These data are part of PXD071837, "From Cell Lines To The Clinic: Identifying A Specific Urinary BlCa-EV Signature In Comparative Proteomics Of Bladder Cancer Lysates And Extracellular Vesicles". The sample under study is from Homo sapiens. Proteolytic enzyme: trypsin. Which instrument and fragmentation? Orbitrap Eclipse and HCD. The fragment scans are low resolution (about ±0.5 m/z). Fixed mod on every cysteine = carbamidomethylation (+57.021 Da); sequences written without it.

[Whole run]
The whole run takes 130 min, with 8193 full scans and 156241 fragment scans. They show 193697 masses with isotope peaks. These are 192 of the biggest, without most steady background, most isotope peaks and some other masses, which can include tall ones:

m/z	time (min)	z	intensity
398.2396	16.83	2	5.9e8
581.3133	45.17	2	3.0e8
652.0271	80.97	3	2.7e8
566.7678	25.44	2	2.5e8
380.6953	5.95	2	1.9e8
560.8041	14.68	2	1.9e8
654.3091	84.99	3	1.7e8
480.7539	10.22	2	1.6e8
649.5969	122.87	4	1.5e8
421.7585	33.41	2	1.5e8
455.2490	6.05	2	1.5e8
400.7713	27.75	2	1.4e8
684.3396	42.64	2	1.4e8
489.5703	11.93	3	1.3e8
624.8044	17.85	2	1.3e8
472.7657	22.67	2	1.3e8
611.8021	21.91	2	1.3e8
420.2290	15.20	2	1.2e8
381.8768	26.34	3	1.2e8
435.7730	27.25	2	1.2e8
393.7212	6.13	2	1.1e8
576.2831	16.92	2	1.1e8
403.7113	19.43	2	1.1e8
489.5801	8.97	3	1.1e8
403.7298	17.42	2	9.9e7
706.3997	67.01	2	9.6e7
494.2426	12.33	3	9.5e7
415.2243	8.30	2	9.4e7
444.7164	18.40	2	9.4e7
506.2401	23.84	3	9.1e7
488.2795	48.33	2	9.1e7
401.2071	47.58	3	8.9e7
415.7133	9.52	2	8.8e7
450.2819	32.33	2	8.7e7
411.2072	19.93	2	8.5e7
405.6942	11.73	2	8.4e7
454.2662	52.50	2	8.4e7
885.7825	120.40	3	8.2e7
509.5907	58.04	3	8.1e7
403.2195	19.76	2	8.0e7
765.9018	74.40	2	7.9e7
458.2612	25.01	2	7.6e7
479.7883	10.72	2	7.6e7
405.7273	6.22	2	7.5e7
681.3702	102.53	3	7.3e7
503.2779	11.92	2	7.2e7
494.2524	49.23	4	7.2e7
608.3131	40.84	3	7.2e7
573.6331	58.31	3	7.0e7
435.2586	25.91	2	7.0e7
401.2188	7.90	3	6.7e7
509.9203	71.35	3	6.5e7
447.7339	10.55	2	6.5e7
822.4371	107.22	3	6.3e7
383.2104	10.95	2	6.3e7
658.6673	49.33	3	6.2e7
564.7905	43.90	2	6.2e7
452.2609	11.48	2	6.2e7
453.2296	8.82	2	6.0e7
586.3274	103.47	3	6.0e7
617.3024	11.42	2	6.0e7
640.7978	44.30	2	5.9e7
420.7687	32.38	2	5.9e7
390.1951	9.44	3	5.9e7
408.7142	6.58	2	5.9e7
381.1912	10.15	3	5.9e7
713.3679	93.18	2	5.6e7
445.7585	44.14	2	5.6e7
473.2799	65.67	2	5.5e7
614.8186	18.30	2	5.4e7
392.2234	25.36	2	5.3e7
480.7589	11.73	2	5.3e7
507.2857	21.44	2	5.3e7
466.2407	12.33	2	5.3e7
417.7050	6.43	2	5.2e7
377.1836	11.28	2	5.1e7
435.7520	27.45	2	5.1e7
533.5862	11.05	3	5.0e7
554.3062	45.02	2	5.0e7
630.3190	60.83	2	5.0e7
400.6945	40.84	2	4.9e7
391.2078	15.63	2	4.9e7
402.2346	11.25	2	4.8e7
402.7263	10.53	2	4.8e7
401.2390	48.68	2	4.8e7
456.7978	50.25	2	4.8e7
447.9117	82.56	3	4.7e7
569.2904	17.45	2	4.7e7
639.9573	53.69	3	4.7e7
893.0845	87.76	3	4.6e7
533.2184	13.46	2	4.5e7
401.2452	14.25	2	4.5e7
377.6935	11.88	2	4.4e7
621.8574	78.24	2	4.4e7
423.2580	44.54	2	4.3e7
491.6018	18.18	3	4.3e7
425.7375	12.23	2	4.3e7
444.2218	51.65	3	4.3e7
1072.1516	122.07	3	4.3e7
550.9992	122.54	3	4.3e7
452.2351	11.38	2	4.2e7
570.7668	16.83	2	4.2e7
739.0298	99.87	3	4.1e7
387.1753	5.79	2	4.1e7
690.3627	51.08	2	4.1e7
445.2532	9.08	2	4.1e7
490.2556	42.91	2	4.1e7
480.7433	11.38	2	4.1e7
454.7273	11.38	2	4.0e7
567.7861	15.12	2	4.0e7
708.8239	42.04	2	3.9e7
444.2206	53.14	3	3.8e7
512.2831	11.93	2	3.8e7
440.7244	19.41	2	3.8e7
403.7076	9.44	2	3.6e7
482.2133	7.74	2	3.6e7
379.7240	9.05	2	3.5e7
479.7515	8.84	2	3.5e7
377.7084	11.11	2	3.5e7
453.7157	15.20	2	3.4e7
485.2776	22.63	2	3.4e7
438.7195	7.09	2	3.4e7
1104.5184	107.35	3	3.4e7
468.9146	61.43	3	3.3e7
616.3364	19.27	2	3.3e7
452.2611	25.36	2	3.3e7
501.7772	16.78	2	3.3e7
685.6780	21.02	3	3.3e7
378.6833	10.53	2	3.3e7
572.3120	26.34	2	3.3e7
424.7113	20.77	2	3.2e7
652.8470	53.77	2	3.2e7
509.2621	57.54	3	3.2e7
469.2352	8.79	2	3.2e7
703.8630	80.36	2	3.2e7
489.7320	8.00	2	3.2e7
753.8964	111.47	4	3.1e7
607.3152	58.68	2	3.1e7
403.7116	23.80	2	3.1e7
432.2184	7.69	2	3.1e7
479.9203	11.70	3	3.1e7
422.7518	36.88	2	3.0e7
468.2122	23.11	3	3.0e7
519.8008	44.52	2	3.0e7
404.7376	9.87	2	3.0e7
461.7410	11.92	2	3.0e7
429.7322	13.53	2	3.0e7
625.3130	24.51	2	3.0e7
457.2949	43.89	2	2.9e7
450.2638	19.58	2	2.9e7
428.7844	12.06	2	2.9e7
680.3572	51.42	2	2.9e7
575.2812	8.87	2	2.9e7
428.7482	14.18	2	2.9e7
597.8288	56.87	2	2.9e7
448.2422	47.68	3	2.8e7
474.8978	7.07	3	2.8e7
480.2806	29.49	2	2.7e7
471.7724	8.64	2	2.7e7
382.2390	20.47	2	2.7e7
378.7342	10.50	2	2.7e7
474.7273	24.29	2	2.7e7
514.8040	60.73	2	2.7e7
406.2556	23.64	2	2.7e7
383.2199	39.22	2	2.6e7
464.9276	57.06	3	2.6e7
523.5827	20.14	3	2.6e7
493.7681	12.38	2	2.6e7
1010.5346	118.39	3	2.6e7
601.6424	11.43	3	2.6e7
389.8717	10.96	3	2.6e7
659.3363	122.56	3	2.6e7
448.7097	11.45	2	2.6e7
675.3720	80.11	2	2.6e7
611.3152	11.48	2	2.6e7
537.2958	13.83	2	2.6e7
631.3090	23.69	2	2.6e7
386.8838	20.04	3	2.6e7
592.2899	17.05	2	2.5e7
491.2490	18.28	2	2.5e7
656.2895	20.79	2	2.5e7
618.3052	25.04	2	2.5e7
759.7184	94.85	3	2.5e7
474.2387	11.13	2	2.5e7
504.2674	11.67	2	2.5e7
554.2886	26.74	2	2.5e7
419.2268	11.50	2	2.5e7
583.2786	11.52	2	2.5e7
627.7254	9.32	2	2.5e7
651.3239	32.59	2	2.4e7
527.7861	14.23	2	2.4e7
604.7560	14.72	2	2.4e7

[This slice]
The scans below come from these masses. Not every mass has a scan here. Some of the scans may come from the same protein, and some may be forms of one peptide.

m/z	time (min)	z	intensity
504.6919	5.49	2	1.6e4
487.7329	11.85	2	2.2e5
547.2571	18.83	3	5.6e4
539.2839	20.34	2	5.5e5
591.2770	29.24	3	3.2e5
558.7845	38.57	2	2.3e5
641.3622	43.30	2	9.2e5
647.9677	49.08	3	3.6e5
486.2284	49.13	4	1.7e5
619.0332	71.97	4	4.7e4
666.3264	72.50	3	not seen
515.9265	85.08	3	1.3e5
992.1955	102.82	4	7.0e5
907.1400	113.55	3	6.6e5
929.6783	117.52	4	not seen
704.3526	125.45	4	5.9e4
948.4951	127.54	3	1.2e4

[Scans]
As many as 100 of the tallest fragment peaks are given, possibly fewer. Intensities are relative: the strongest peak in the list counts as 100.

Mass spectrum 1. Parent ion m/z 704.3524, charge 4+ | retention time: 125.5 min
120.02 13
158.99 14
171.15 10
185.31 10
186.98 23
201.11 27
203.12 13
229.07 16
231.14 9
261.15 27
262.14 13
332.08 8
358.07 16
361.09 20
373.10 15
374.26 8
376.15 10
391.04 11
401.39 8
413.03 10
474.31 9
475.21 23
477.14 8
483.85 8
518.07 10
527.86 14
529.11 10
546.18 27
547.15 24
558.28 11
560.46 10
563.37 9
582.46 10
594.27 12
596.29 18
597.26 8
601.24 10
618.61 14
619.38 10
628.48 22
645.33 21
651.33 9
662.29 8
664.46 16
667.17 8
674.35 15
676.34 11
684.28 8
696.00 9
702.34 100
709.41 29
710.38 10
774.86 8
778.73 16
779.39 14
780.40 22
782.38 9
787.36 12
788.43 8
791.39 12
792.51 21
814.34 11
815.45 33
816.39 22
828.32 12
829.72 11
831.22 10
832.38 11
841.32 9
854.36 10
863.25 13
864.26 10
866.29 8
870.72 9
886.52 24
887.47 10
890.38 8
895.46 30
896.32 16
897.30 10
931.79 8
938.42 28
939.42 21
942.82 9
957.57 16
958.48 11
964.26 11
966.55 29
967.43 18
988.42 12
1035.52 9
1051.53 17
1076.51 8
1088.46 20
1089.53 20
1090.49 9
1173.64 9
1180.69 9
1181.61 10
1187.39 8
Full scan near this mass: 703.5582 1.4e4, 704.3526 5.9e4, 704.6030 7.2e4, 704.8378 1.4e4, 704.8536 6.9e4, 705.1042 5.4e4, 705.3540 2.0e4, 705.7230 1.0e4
Assignments: 261.15 [y3] | 376.15 [y4] | 475.21 [y5] | 546.18 [y6] | 596.29 [b7] | 597.26 [b7 M+1] | 645.33 [y7] | 702.34 [y8] | 709.41 [b8] | 710.38 [b8 M+1] | 780.40 [b9 or y17++] | 814.34 [b17++] | 815.45 [y9] | 886.52 [y10] | 887.47 [y10 M+1] | 895.46 [b10] | 896.32 [b10 M+1] | 957.57 [y11] | 958.48 [y11 M+1] | 966.55 [b11] | 967.43 [b11 M+1] | 1076.51 [b23-H2O++] | 1088.46 [y12]
Best candidate: LPGEGAALADACEAMVAVMAALGVAVDGGK, probability 98%

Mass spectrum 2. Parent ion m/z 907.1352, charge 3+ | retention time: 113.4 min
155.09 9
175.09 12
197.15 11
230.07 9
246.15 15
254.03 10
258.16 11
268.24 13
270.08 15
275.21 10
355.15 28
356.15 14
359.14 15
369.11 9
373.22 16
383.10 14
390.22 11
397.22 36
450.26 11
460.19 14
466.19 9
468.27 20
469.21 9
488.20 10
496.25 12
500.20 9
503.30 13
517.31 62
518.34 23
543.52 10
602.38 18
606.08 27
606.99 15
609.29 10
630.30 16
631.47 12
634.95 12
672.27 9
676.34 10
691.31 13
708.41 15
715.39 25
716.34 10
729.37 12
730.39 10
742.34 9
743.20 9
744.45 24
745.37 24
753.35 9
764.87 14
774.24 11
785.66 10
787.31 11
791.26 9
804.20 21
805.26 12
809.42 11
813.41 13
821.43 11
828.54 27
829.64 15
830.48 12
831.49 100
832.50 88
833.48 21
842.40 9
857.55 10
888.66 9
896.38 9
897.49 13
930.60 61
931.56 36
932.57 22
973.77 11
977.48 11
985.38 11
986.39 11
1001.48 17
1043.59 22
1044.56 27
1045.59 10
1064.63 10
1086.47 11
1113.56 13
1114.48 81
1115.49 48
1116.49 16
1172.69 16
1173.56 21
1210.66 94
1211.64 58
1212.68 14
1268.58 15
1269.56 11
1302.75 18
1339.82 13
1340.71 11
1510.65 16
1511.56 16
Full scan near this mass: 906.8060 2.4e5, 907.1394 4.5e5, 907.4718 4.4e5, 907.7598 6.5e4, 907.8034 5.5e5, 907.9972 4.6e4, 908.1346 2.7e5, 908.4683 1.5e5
Assignments: 175.09 [y1] | 246.15 [y2] | 355.15 [b4-H2O] | 359.14 [y3] | 373.22 [b4] | 460.19 [y4] | 468.27 [b5-H2O] | 517.31 [y5] | 518.34 [y5 M+1] | 630.30 [y6] | 729.37 [b7] | 745.37 [y7] | 764.87 [b15-H2O++] | 813.41 [b8-NH3] | 931.56 [y9] | 932.57 [y9 M+1] | 1044.56 [y10] | 1173.56 [y11] | 1302.75 [y12]
Best candidate: GTITIQDTGIGMTQEELVSN[+0.9840]LGTIAR, probability 55% or GTITIQ[+0.9840]DTGIGMTQEELVSNLGTIAR, probability 15%

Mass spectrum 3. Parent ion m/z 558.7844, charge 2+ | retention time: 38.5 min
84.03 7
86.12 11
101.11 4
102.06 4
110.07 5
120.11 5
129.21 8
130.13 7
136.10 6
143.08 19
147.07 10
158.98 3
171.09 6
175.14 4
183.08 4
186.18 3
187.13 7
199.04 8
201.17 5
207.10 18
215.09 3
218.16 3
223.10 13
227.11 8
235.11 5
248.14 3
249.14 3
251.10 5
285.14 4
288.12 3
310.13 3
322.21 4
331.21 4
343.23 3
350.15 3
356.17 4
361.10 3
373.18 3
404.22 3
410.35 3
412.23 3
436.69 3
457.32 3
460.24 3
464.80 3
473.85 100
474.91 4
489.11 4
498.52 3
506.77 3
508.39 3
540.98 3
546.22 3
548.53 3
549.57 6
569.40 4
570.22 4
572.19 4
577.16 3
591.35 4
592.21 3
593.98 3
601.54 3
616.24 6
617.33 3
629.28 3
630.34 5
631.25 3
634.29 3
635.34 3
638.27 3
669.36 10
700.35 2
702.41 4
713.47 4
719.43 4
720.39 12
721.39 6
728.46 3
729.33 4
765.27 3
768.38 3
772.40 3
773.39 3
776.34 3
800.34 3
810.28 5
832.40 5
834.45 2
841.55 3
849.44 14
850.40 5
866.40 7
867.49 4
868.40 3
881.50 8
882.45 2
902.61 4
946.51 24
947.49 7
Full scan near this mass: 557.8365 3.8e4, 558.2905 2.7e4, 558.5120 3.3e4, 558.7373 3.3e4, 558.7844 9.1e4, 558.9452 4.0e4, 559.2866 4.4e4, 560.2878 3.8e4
Assignments: 86.12 [Imm-L/I] | 143.08 [a2] | 147.07 [y1] | 171.09 [b2] | 201.17 [y2-NH3] | 218.16 [y2] | 331.21 [y3] | 460.24 [y4] | 473.85 [y8++] | 591.35 [y5] | 702.41 [y6-H2O] | 720.39 [y6] | 721.39 [y6 M+1] | 768.38 [b7-H2O] | 832.40 [y7-NH3] | 849.44 [y7] | 850.40 [y7 M+1] | 881.50 [b8-H2O] | 882.45 [b8-H2O M+1] | 946.51 [y8] | 947.49 [y8 M+1]
Best candidate: AVPEEMELAK, probability 99%

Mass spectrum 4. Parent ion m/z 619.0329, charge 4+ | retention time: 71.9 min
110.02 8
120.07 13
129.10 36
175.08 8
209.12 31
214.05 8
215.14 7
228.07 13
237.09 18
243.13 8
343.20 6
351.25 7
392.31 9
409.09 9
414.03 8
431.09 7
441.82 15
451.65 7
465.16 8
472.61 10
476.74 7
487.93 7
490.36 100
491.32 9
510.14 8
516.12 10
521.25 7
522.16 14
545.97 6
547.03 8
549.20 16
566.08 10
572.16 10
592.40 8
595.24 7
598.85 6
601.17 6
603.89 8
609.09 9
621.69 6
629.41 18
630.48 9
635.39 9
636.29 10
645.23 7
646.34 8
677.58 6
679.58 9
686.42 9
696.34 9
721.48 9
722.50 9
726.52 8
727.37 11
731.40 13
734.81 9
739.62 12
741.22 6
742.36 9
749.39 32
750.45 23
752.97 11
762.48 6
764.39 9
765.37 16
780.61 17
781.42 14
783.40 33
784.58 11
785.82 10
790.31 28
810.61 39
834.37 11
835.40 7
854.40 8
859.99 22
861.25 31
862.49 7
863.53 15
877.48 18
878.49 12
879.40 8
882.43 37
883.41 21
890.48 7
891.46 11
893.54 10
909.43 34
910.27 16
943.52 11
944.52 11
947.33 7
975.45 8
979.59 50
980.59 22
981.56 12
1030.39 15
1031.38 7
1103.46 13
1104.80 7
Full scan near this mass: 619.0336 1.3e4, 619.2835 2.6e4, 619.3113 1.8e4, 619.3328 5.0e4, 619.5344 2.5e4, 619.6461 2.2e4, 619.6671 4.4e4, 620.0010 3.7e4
Assignments: 110.02 [Imm-H] | 175.08 [y1] | 343.20 [y3-H2O] | 392.31 [y7++] | 431.09 [b9++] | 487.93 [b10++] | 549.20 [y5] | 609.09 [b12++] | 629.41 [y11++] | 722.50 [b14++] | 783.40 [y7] | 784.58 [y7 M+1] | 790.31 [b8] | 861.25 [b9] | 1030.39 [y9] | 1031.38 [y9 M+1] | 1103.46 [b11]
Best candidate: KSEDSGADALELNLSCPHGMGER, probability 99%

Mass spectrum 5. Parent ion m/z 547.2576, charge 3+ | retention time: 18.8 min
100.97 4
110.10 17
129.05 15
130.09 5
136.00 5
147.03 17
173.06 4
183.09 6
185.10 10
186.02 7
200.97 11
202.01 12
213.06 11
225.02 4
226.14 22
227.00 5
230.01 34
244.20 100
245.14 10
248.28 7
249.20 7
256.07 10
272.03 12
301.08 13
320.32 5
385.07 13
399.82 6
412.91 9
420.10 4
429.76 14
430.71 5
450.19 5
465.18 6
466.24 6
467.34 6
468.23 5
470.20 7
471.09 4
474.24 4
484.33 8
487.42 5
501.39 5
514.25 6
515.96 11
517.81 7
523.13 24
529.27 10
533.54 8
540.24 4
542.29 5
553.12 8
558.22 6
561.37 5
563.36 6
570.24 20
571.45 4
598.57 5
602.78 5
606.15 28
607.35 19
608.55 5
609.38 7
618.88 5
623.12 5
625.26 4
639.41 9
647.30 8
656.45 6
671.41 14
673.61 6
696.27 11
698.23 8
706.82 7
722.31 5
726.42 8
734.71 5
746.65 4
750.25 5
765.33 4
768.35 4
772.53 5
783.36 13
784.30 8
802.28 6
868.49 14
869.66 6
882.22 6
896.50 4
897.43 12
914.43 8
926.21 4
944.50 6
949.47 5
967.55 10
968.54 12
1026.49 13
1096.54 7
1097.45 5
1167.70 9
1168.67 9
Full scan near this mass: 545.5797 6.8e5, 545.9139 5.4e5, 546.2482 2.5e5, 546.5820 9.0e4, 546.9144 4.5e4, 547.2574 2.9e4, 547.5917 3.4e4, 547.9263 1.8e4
Assignments: 110.10 [Imm-H] | 129.05 [y1-H2O] | 147.03 [y1] | 202.01 [a2] | 213.06 [b2-NH3] | 226.14 [y2-H2O] | 230.01 [b2] | 244.20 [y2] | 301.08 [b3] | 470.20 [y9++] | 570.24 [y11++] | 606.15 [y12++ or b12++] | 1026.49 [y10]
Best candidate: DNAEAISGHSVEADPK, probability 99%

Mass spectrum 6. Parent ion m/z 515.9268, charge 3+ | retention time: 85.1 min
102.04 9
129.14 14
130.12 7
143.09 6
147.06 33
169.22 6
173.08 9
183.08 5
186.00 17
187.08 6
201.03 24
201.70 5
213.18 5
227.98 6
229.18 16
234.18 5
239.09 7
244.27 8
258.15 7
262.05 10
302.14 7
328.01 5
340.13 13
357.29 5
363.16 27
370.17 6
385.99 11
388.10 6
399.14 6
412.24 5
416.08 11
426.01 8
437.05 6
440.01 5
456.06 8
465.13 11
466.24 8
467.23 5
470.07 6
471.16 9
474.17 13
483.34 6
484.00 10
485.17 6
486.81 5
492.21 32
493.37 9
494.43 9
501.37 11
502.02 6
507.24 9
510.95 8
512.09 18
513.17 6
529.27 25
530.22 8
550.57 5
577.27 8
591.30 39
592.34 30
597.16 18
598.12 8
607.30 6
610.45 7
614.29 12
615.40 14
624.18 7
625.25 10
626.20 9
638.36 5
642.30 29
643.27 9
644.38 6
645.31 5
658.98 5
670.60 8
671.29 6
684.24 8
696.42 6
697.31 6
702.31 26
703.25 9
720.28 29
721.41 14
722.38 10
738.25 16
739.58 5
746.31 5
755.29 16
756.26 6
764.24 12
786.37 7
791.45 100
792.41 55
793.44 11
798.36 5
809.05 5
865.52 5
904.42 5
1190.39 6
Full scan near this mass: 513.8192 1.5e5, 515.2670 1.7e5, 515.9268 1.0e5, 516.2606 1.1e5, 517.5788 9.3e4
Assignments: 129.14 [y1-H2O] | 147.06 [y1] | 262.05 [y2] | 340.13 [b3-NH3] | 357.29 [b3] | 363.16 [y3] | 474.17 [y4-H2O] | 492.21 [y4] | 493.37 [y4 M+1] | 512.09 [b5-NH3] | 513.17 [b5-NH3 M+1] | 529.27 [b5] | 530.22 [b5 M+1] | 591.30 [y5] | 614.29 [a6] | 625.25 [b6-NH3] | 642.30 [b6] | 643.27 [b6 M+1] | 702.31 [y6-H2O] | 720.28 [y6] | 721.41 [y6 M+1] | 755.29 [b7] | 756.26 [b7 M+1] | 791.45 [y7] | 792.41 [y7 M+1] | 904.42 [y8]
Best candidate: INEGDLIAEVETDK, probability 99%

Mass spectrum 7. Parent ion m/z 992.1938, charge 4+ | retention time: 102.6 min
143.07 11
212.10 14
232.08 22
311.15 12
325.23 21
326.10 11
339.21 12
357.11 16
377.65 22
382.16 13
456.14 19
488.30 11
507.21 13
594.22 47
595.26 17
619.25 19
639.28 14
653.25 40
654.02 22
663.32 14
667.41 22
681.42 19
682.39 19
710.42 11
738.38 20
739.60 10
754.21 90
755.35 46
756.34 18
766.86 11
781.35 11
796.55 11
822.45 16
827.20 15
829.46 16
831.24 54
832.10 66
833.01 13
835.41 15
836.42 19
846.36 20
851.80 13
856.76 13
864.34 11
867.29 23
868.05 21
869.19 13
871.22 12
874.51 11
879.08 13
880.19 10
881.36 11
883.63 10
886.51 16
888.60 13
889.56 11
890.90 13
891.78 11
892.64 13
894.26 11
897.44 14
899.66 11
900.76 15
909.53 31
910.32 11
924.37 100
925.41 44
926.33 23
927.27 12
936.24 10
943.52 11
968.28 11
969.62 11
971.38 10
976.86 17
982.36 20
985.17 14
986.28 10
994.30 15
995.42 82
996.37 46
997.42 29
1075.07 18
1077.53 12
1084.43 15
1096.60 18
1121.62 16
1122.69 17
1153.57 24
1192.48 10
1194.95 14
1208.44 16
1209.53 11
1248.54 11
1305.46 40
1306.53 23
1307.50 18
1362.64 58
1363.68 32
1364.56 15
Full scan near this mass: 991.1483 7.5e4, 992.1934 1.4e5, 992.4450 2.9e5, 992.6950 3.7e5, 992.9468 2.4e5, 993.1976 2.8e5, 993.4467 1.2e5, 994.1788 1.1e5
Assignments: 143.07 [a2] | 232.08 [y2] | 311.15 [a4] | 339.21 [b4] | 377.65 [y6++] | 507.21 [y4] | 594.22 [y5] | 595.26 [y5 M+1] | 653.25 [y13++] | 754.21 [y6] | 755.35 [y6 M+1] | 831.24 [y17++] | 846.36 [b8] | 867.29 [y7] | 909.53 [b17++] | 924.37 [y8] | 925.41 [y8 M+1] | 995.42 [y9] | 996.37 [y9 M+1] | 1075.07 [y21++] | 1208.44 [y12] | 1209.53 [y12 M+1] | 1248.54 [b12] | 1305.46 [y13] | 1306.53 [y13 M+1] | 1362.64 [b13] | 1363.68 [b13 M+1]
Best candidate: GLAPLHWADDDGNPTEQYPLNPN[+0.9840]GSPGGVAGICSCDGR, probability 70% or GLAPLHWADDDGNPTEQYPLN[+0.9840]PNGSPGGVAGICSCDGR, probability 10% or GLAPLHWADDDGN[+0.9840]PTEQYPLNPNGSPGGVAGICSCDGR, probability 5%

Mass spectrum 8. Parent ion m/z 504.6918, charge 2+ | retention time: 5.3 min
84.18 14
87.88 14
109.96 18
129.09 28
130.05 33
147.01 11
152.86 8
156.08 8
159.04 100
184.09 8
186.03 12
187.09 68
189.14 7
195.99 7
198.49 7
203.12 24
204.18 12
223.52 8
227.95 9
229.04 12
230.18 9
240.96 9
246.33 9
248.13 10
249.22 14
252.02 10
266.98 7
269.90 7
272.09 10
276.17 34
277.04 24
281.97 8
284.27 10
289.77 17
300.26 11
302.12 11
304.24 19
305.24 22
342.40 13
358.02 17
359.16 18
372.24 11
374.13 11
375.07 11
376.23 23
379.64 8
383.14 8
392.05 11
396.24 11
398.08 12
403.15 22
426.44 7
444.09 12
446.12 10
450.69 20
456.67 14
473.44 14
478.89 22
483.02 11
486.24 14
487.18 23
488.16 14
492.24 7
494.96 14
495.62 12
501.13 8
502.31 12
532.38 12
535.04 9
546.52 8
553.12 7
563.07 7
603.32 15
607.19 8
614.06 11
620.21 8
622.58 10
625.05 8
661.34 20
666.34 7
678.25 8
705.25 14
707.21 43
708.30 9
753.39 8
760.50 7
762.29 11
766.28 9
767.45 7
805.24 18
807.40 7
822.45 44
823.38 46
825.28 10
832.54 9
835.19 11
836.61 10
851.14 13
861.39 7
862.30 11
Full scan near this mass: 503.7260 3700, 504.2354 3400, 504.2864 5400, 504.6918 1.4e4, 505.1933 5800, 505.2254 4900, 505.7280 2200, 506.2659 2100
Assignments: 129.09 [y1-H2O] | 130.05 [y1-NH3] | 147.01 [y1] | 159.04 [a2] | 187.09 [b2] | 302.12 [b3] | 376.23 [y3] | 486.24 [b5-H2O] | 495.62 [precursor-H2O++] | 620.21 [y5] | 707.21 [y6] | 708.30 [y6 M+1] | 822.45 [y7] | 862.30 [b8]
Best candidate: DADSDENDK, probability 98%

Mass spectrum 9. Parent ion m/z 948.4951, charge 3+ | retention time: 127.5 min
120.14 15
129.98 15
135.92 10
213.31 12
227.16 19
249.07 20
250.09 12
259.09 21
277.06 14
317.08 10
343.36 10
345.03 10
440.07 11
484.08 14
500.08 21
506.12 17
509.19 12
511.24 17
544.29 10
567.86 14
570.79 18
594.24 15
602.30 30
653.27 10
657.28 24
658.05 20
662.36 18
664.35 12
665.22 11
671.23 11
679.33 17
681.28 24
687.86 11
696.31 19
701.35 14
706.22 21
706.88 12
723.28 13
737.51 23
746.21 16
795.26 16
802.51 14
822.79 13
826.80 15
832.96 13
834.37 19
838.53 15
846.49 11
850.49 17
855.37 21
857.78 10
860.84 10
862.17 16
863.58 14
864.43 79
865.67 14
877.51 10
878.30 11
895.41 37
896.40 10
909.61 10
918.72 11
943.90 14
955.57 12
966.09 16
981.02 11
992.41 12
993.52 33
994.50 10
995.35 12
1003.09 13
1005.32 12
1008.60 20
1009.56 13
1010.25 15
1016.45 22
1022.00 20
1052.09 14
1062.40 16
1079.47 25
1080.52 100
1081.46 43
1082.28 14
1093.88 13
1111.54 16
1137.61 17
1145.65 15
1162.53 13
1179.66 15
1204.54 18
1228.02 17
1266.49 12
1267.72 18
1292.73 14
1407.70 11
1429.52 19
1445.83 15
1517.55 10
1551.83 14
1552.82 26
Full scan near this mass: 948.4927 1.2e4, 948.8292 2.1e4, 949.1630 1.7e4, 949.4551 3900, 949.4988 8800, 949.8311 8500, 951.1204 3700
Assignments: 135.92 [Imm-Y] | 259.09 [b2-H2O] | 277.06 [b2] | 317.08 [y3] | 602.30 [y6] | 701.35 [y7] | 832.96 [b14++] | 864.43 [y8] | 895.41 [b7] | 896.40 [b7 M+1] | 918.72 [y17++] | 993.52 [y9] | 994.50 [y9 M+1] | 1008.60 [b8] | 1009.56 [b8 M+1] | 1080.52 [y10] | 1081.46 [y10 M+1] | 1137.61 [b9] | 1162.53 [y11-NH3] | 1179.66 [y11] | 1266.49 [b10] | 1292.73 [y12] | 1407.70 [y13]
Best candidate: LYLNYDLLEEAVDLVSEYVDAVLGK, probability 99%

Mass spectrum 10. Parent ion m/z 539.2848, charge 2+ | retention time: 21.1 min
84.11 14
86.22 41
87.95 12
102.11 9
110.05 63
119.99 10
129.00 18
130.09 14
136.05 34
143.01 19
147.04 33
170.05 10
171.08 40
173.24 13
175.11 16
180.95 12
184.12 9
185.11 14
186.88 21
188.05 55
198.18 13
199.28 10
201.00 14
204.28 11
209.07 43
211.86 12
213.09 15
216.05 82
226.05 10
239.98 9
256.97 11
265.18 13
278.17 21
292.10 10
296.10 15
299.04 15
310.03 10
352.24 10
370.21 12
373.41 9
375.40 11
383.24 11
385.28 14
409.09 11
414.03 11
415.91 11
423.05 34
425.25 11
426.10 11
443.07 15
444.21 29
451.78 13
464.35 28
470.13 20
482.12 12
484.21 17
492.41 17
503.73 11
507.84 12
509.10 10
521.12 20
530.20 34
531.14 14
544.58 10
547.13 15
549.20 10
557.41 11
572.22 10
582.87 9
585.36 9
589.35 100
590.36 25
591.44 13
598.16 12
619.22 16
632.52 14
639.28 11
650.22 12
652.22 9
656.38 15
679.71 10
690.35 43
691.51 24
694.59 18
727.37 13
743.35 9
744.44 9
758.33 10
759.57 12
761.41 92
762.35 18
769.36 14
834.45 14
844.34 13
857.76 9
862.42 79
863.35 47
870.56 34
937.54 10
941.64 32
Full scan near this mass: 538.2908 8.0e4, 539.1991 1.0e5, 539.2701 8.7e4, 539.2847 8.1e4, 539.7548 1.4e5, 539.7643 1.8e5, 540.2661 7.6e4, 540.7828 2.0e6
Assignments: 86.22 [Imm-L/I] | 147.04 [y1] | 188.05 [a2] | 216.05 [b2] | 278.17 [y2] | 299.04 [b3-H2O] | 370.21 [b4-H2O] | 530.20 [precursor-H2O++] | 589.35 [y5] | 590.36 [y5 M+1] | 690.35 [y6] | 691.51 [y6 M+1] | 743.35 [y7-H2O] | 761.41 [y7] | 762.35 [y7 M+1] | 862.42 [y8] | 863.35 [y8 M+1]
Best candidate: NTTATPTIMK, probability 99%

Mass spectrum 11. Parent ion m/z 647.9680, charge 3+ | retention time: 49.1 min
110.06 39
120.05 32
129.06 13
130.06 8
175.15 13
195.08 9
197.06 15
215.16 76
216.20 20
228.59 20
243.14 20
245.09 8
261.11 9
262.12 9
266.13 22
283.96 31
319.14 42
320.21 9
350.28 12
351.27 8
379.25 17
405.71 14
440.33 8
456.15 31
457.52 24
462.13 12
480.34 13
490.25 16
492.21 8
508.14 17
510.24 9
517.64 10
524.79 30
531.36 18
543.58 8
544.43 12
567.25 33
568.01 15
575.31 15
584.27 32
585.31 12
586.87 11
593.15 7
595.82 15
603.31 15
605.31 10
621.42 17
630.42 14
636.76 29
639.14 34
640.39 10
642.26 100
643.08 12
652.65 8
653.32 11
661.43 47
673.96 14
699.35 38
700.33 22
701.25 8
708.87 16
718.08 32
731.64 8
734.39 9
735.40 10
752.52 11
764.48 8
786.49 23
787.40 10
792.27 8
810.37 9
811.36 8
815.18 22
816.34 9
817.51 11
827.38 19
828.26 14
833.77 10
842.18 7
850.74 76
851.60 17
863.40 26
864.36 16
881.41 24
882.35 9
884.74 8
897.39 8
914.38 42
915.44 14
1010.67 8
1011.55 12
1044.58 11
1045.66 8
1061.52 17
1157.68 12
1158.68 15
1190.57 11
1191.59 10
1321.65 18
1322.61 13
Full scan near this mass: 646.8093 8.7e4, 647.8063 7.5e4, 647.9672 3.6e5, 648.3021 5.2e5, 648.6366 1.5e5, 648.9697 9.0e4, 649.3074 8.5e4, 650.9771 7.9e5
Assignments: 110.06 [Imm-H] | 120.05 [Imm-F] | 175.15 [y1] | 215.16 [a2] | 228.59 [y4++] | 243.14 [b2] | 245.09 [y2-NH3] | 262.12 [y2] | 319.14 [y3] | 350.28 [y6++] | 456.15 [y4] | 490.25 [b5-H2O] | 508.14 [b5] | 531.36 [y9++] | 567.25 [y15+++ or y5-NH3] | 584.27 [y5] | 585.31 [y5 M+1] | 595.82 [y10++] | 603.31 [b6-H2O] | 621.42 [b6] | 642.26 [precursor-H2O+++] | 661.43 [y11++] | 699.35 [y6] | 700.33 [y6 M+1] | 718.08 [y12++] | 734.39 [b7-H2O] | 786.49 [y13++] | 810.37 [y7-NH3] | 815.18 [y14++] | 827.38 [y7] | 850.74 [y15++] | 863.40 [b8-H2O] | 864.36 [b8-H2O M+1] | 881.41 [b8] | 882.35 [b8 M+1] | 884.74 [b16++] | 897.39 [y8-NH3] | 914.38 [y8] | 915.44 [y8 M+1] | 1061.52 [y9] | 1190.57 [y10] | 1191.59 [y10 M+1] | 1321.65 [y11] | 1322.61 [y11 M+1]
Best candidate: EIAGHIMEFSQDQHGSR, probability 99%

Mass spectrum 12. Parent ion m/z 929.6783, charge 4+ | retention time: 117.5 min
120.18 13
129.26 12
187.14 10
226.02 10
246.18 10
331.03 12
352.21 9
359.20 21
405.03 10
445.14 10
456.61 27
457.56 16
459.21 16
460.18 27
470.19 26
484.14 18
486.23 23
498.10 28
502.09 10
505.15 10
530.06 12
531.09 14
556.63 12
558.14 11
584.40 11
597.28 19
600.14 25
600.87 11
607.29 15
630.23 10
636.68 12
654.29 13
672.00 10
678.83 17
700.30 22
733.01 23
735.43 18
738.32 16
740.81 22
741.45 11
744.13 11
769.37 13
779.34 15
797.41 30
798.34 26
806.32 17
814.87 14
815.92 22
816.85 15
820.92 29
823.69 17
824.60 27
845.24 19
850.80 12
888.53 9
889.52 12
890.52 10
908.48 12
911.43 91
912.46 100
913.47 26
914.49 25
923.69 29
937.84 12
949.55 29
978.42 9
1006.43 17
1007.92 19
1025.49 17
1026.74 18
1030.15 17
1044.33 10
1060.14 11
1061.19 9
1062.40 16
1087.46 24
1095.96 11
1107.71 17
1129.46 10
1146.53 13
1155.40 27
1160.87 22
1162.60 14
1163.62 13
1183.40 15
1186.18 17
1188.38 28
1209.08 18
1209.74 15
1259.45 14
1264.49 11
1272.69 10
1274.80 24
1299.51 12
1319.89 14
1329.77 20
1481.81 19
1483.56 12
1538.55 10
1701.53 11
Assignments: 120.18 [Imm-F] | 359.20 [y3] | 459.21 [a5] | 700.30 [y6] | 740.81 [y13++] | 797.41 [y7] | 820.92 [y14++] | 911.43 [y8] | 949.55 [y17++] | 1025.49 [a10 or y9-NH3] | 1087.46 [y19++] | 1155.40 [y10] | 1209.08 [y21++] | 1274.80 [y22++] | 1299.51 [b12]
Best candidate: GVCGLIVPQEDMPFCDSGICPDIIMNPHGFPSR, probability 99%

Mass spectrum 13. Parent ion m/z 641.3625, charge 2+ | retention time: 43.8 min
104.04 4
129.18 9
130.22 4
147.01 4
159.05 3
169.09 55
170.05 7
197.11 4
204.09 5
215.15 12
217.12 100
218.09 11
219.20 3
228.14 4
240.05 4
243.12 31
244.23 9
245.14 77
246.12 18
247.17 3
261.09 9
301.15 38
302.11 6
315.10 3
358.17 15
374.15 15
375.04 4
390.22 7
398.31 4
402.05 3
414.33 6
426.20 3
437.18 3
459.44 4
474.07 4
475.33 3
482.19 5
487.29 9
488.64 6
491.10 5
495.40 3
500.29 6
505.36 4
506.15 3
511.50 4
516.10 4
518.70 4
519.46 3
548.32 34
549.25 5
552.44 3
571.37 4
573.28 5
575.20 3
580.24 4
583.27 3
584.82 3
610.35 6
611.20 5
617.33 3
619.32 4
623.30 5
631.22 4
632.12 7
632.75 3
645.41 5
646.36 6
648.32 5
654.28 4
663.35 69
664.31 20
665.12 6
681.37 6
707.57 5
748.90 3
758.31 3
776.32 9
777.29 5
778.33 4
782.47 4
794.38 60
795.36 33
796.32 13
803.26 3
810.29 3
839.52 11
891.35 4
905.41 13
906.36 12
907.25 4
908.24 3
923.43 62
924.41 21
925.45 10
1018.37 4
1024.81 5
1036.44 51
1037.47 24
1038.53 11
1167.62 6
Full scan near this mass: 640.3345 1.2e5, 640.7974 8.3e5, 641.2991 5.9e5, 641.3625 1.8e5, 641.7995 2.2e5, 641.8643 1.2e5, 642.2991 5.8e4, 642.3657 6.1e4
Assignments: 129.18 [y1-H2O] | 147.01 [y1] | 217.12 [a2] | 245.14 [b2] | 358.17 [b3] | 374.15 [y3] | 375.04 [y3 M+1] | 487.29 [y4] | 891.35 [b8-NH3] | 1018.37 [b9-H2O] | 1036.44 [b9]
Best candidate: EDINSHVIKVK, probability 95%

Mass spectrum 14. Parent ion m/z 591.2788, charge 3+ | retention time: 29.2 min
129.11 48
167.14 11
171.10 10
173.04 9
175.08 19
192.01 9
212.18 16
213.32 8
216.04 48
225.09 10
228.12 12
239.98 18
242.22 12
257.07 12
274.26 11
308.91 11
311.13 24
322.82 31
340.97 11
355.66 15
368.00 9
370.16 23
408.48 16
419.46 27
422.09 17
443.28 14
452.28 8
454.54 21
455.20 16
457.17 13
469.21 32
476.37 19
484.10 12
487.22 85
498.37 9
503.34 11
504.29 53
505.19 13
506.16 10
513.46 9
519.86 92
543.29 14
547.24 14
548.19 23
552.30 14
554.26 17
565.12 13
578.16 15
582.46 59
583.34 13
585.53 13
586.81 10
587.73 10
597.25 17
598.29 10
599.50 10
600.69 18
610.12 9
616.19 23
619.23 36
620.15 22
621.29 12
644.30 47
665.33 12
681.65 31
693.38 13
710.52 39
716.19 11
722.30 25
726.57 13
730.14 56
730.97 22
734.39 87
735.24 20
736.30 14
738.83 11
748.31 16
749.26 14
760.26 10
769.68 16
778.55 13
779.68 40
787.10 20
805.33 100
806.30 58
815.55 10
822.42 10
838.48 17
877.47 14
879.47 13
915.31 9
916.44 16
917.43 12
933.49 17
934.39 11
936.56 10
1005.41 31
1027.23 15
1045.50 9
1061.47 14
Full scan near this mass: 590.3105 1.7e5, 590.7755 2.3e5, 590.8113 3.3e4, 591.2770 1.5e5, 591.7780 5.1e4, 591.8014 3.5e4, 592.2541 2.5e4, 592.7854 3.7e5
Assignments: none made
Best candidate: no peptide assigned

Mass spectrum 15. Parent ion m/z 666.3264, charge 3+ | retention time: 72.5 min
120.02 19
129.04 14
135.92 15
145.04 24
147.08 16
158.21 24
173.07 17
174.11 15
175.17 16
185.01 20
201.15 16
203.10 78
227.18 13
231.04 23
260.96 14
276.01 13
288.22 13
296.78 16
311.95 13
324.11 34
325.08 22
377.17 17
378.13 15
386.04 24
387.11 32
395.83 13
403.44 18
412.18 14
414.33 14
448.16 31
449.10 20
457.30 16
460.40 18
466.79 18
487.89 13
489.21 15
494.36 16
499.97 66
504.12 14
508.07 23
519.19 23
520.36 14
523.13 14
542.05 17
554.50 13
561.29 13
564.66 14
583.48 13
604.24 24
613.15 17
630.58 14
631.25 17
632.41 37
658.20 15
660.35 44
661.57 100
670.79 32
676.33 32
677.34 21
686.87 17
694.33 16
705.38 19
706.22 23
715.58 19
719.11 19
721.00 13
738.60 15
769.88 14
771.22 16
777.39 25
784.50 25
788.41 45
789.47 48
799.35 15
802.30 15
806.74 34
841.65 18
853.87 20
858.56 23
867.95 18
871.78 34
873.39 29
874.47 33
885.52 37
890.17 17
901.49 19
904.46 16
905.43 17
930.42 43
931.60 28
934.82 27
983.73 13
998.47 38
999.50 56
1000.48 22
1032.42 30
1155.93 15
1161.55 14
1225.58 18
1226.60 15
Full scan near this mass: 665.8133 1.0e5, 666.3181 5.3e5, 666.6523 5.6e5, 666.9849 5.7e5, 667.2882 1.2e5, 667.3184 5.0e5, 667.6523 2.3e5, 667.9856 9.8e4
Assignments: 120.02 [Imm-F] | 173.07 [a2] | 175.17 [y1] | 201.15 [b2] | 499.97 [y8++] | 660.35 [y5] | 661.57 [y11++] | 676.33 [b6] | 788.41 [y6] | 901.49 [y7] | 998.47 [y8] | 999.50 [b9] | 1000.48 [b9 M+1]
Best candidate: EAEFQAPPEPIQQEVER, probability 99%

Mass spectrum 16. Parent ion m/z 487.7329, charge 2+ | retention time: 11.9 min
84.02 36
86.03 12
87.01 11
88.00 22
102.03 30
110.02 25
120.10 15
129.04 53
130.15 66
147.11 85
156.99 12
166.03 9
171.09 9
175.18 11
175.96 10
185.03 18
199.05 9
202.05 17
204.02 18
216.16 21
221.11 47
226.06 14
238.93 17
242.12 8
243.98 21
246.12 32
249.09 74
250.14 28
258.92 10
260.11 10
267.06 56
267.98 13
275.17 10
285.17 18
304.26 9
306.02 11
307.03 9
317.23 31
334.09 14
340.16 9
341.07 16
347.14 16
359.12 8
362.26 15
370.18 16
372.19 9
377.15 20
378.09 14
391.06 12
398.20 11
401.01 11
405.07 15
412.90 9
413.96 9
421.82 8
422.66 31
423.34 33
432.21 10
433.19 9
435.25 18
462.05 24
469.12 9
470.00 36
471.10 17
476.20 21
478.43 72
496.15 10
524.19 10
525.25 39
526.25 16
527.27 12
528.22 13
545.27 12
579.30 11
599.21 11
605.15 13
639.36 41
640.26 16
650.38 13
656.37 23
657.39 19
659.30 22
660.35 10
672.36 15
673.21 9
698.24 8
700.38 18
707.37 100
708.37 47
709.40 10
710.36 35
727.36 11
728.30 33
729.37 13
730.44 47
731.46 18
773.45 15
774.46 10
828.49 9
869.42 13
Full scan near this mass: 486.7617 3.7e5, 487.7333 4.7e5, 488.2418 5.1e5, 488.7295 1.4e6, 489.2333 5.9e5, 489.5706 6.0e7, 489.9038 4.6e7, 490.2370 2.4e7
Assignments: 120.10 [Imm-F] | 129.04 [y1-H2O] | 147.11 [y1] | 185.03 [b2-NH3] | 202.05 [b2] | 204.02 [y2] | 275.17 [y3 or a3] | 285.17 [b3-H2O] | 362.26 [y4] | 432.21 [b4-H2O] | 478.43 [precursor-H2O++] | 525.25 [y5] | 526.25 [y5 M+1] | 672.36 [y6] | 700.38 [b6] | 773.45 [y7] | 828.49 [b8]
Best candidate: SNTFYSAGK, probability 98%

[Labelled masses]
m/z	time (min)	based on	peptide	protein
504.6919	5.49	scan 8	DADSDENDK	PUM1
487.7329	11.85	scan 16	SNTFYSAGK	THOC1
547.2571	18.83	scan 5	DNAEAISGHSVEADPK	BOD1L1
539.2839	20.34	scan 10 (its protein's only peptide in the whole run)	NTTATPTIMK	SAMD4A (rests on one peptide)
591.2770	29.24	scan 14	not assigned	-
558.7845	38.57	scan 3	AVPEEMELAK	DPYD
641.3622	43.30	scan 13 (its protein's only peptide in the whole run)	EDINSHVIKVK	CCDC186 (rests on one peptide)
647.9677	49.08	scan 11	EIAGHIMEFSQDQHGSR	PUM1
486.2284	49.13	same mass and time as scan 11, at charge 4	EIAGHIMEFSQDQHGSR	PUM1
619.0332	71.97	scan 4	KSEDSGADALELNLSCPHGMGER	DPYD
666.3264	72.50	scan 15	EAEFQAPPEPIQQEVER	GOLIM4
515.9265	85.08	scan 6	INEGDLIAEVETDK	DLAT
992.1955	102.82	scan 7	GLAPLHWADDDGNPTEQYPLNPN[+0.9840]GSPGGVAGICSCDGR (site uncertain)	PFAS
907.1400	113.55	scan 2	GTITIQDTGIGMTQEELVSN[+0.9840]LGTIAR (uncertain)	TRAP1, if the peptide is right
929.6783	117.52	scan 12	GVCGLIVPQEDMPFCDSGICPDIIMNPHGFPSR	POLR3B
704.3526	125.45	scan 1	LPGEGAALADACEAMVAVMAALGVAVDGGK	PFAS
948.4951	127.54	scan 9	LYLNYDLLEEAVDLVSEYVDAVLGK	NUP160

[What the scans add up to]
- Scans 1 and 7: 2 peptides of Phosphoribosylformylglycinamidine synthase (PFAS, O15067). These scans cover residues 774-803 and 1253-1290 of its 1338 residues.
- Scans 3 and 4: 2 peptides of Dihydropyrimidine dehydrogenase [NADP(+)] (DPYD, Q12882). These scans cover residues 372-381 and 656-678 of its 1025 residues.
- Scans 8 and 11: 2 peptides of Pumilio homolog 1 (PUM1, Q14671). These scans cover residues 244-252 and 848-864 of its 1186 residues.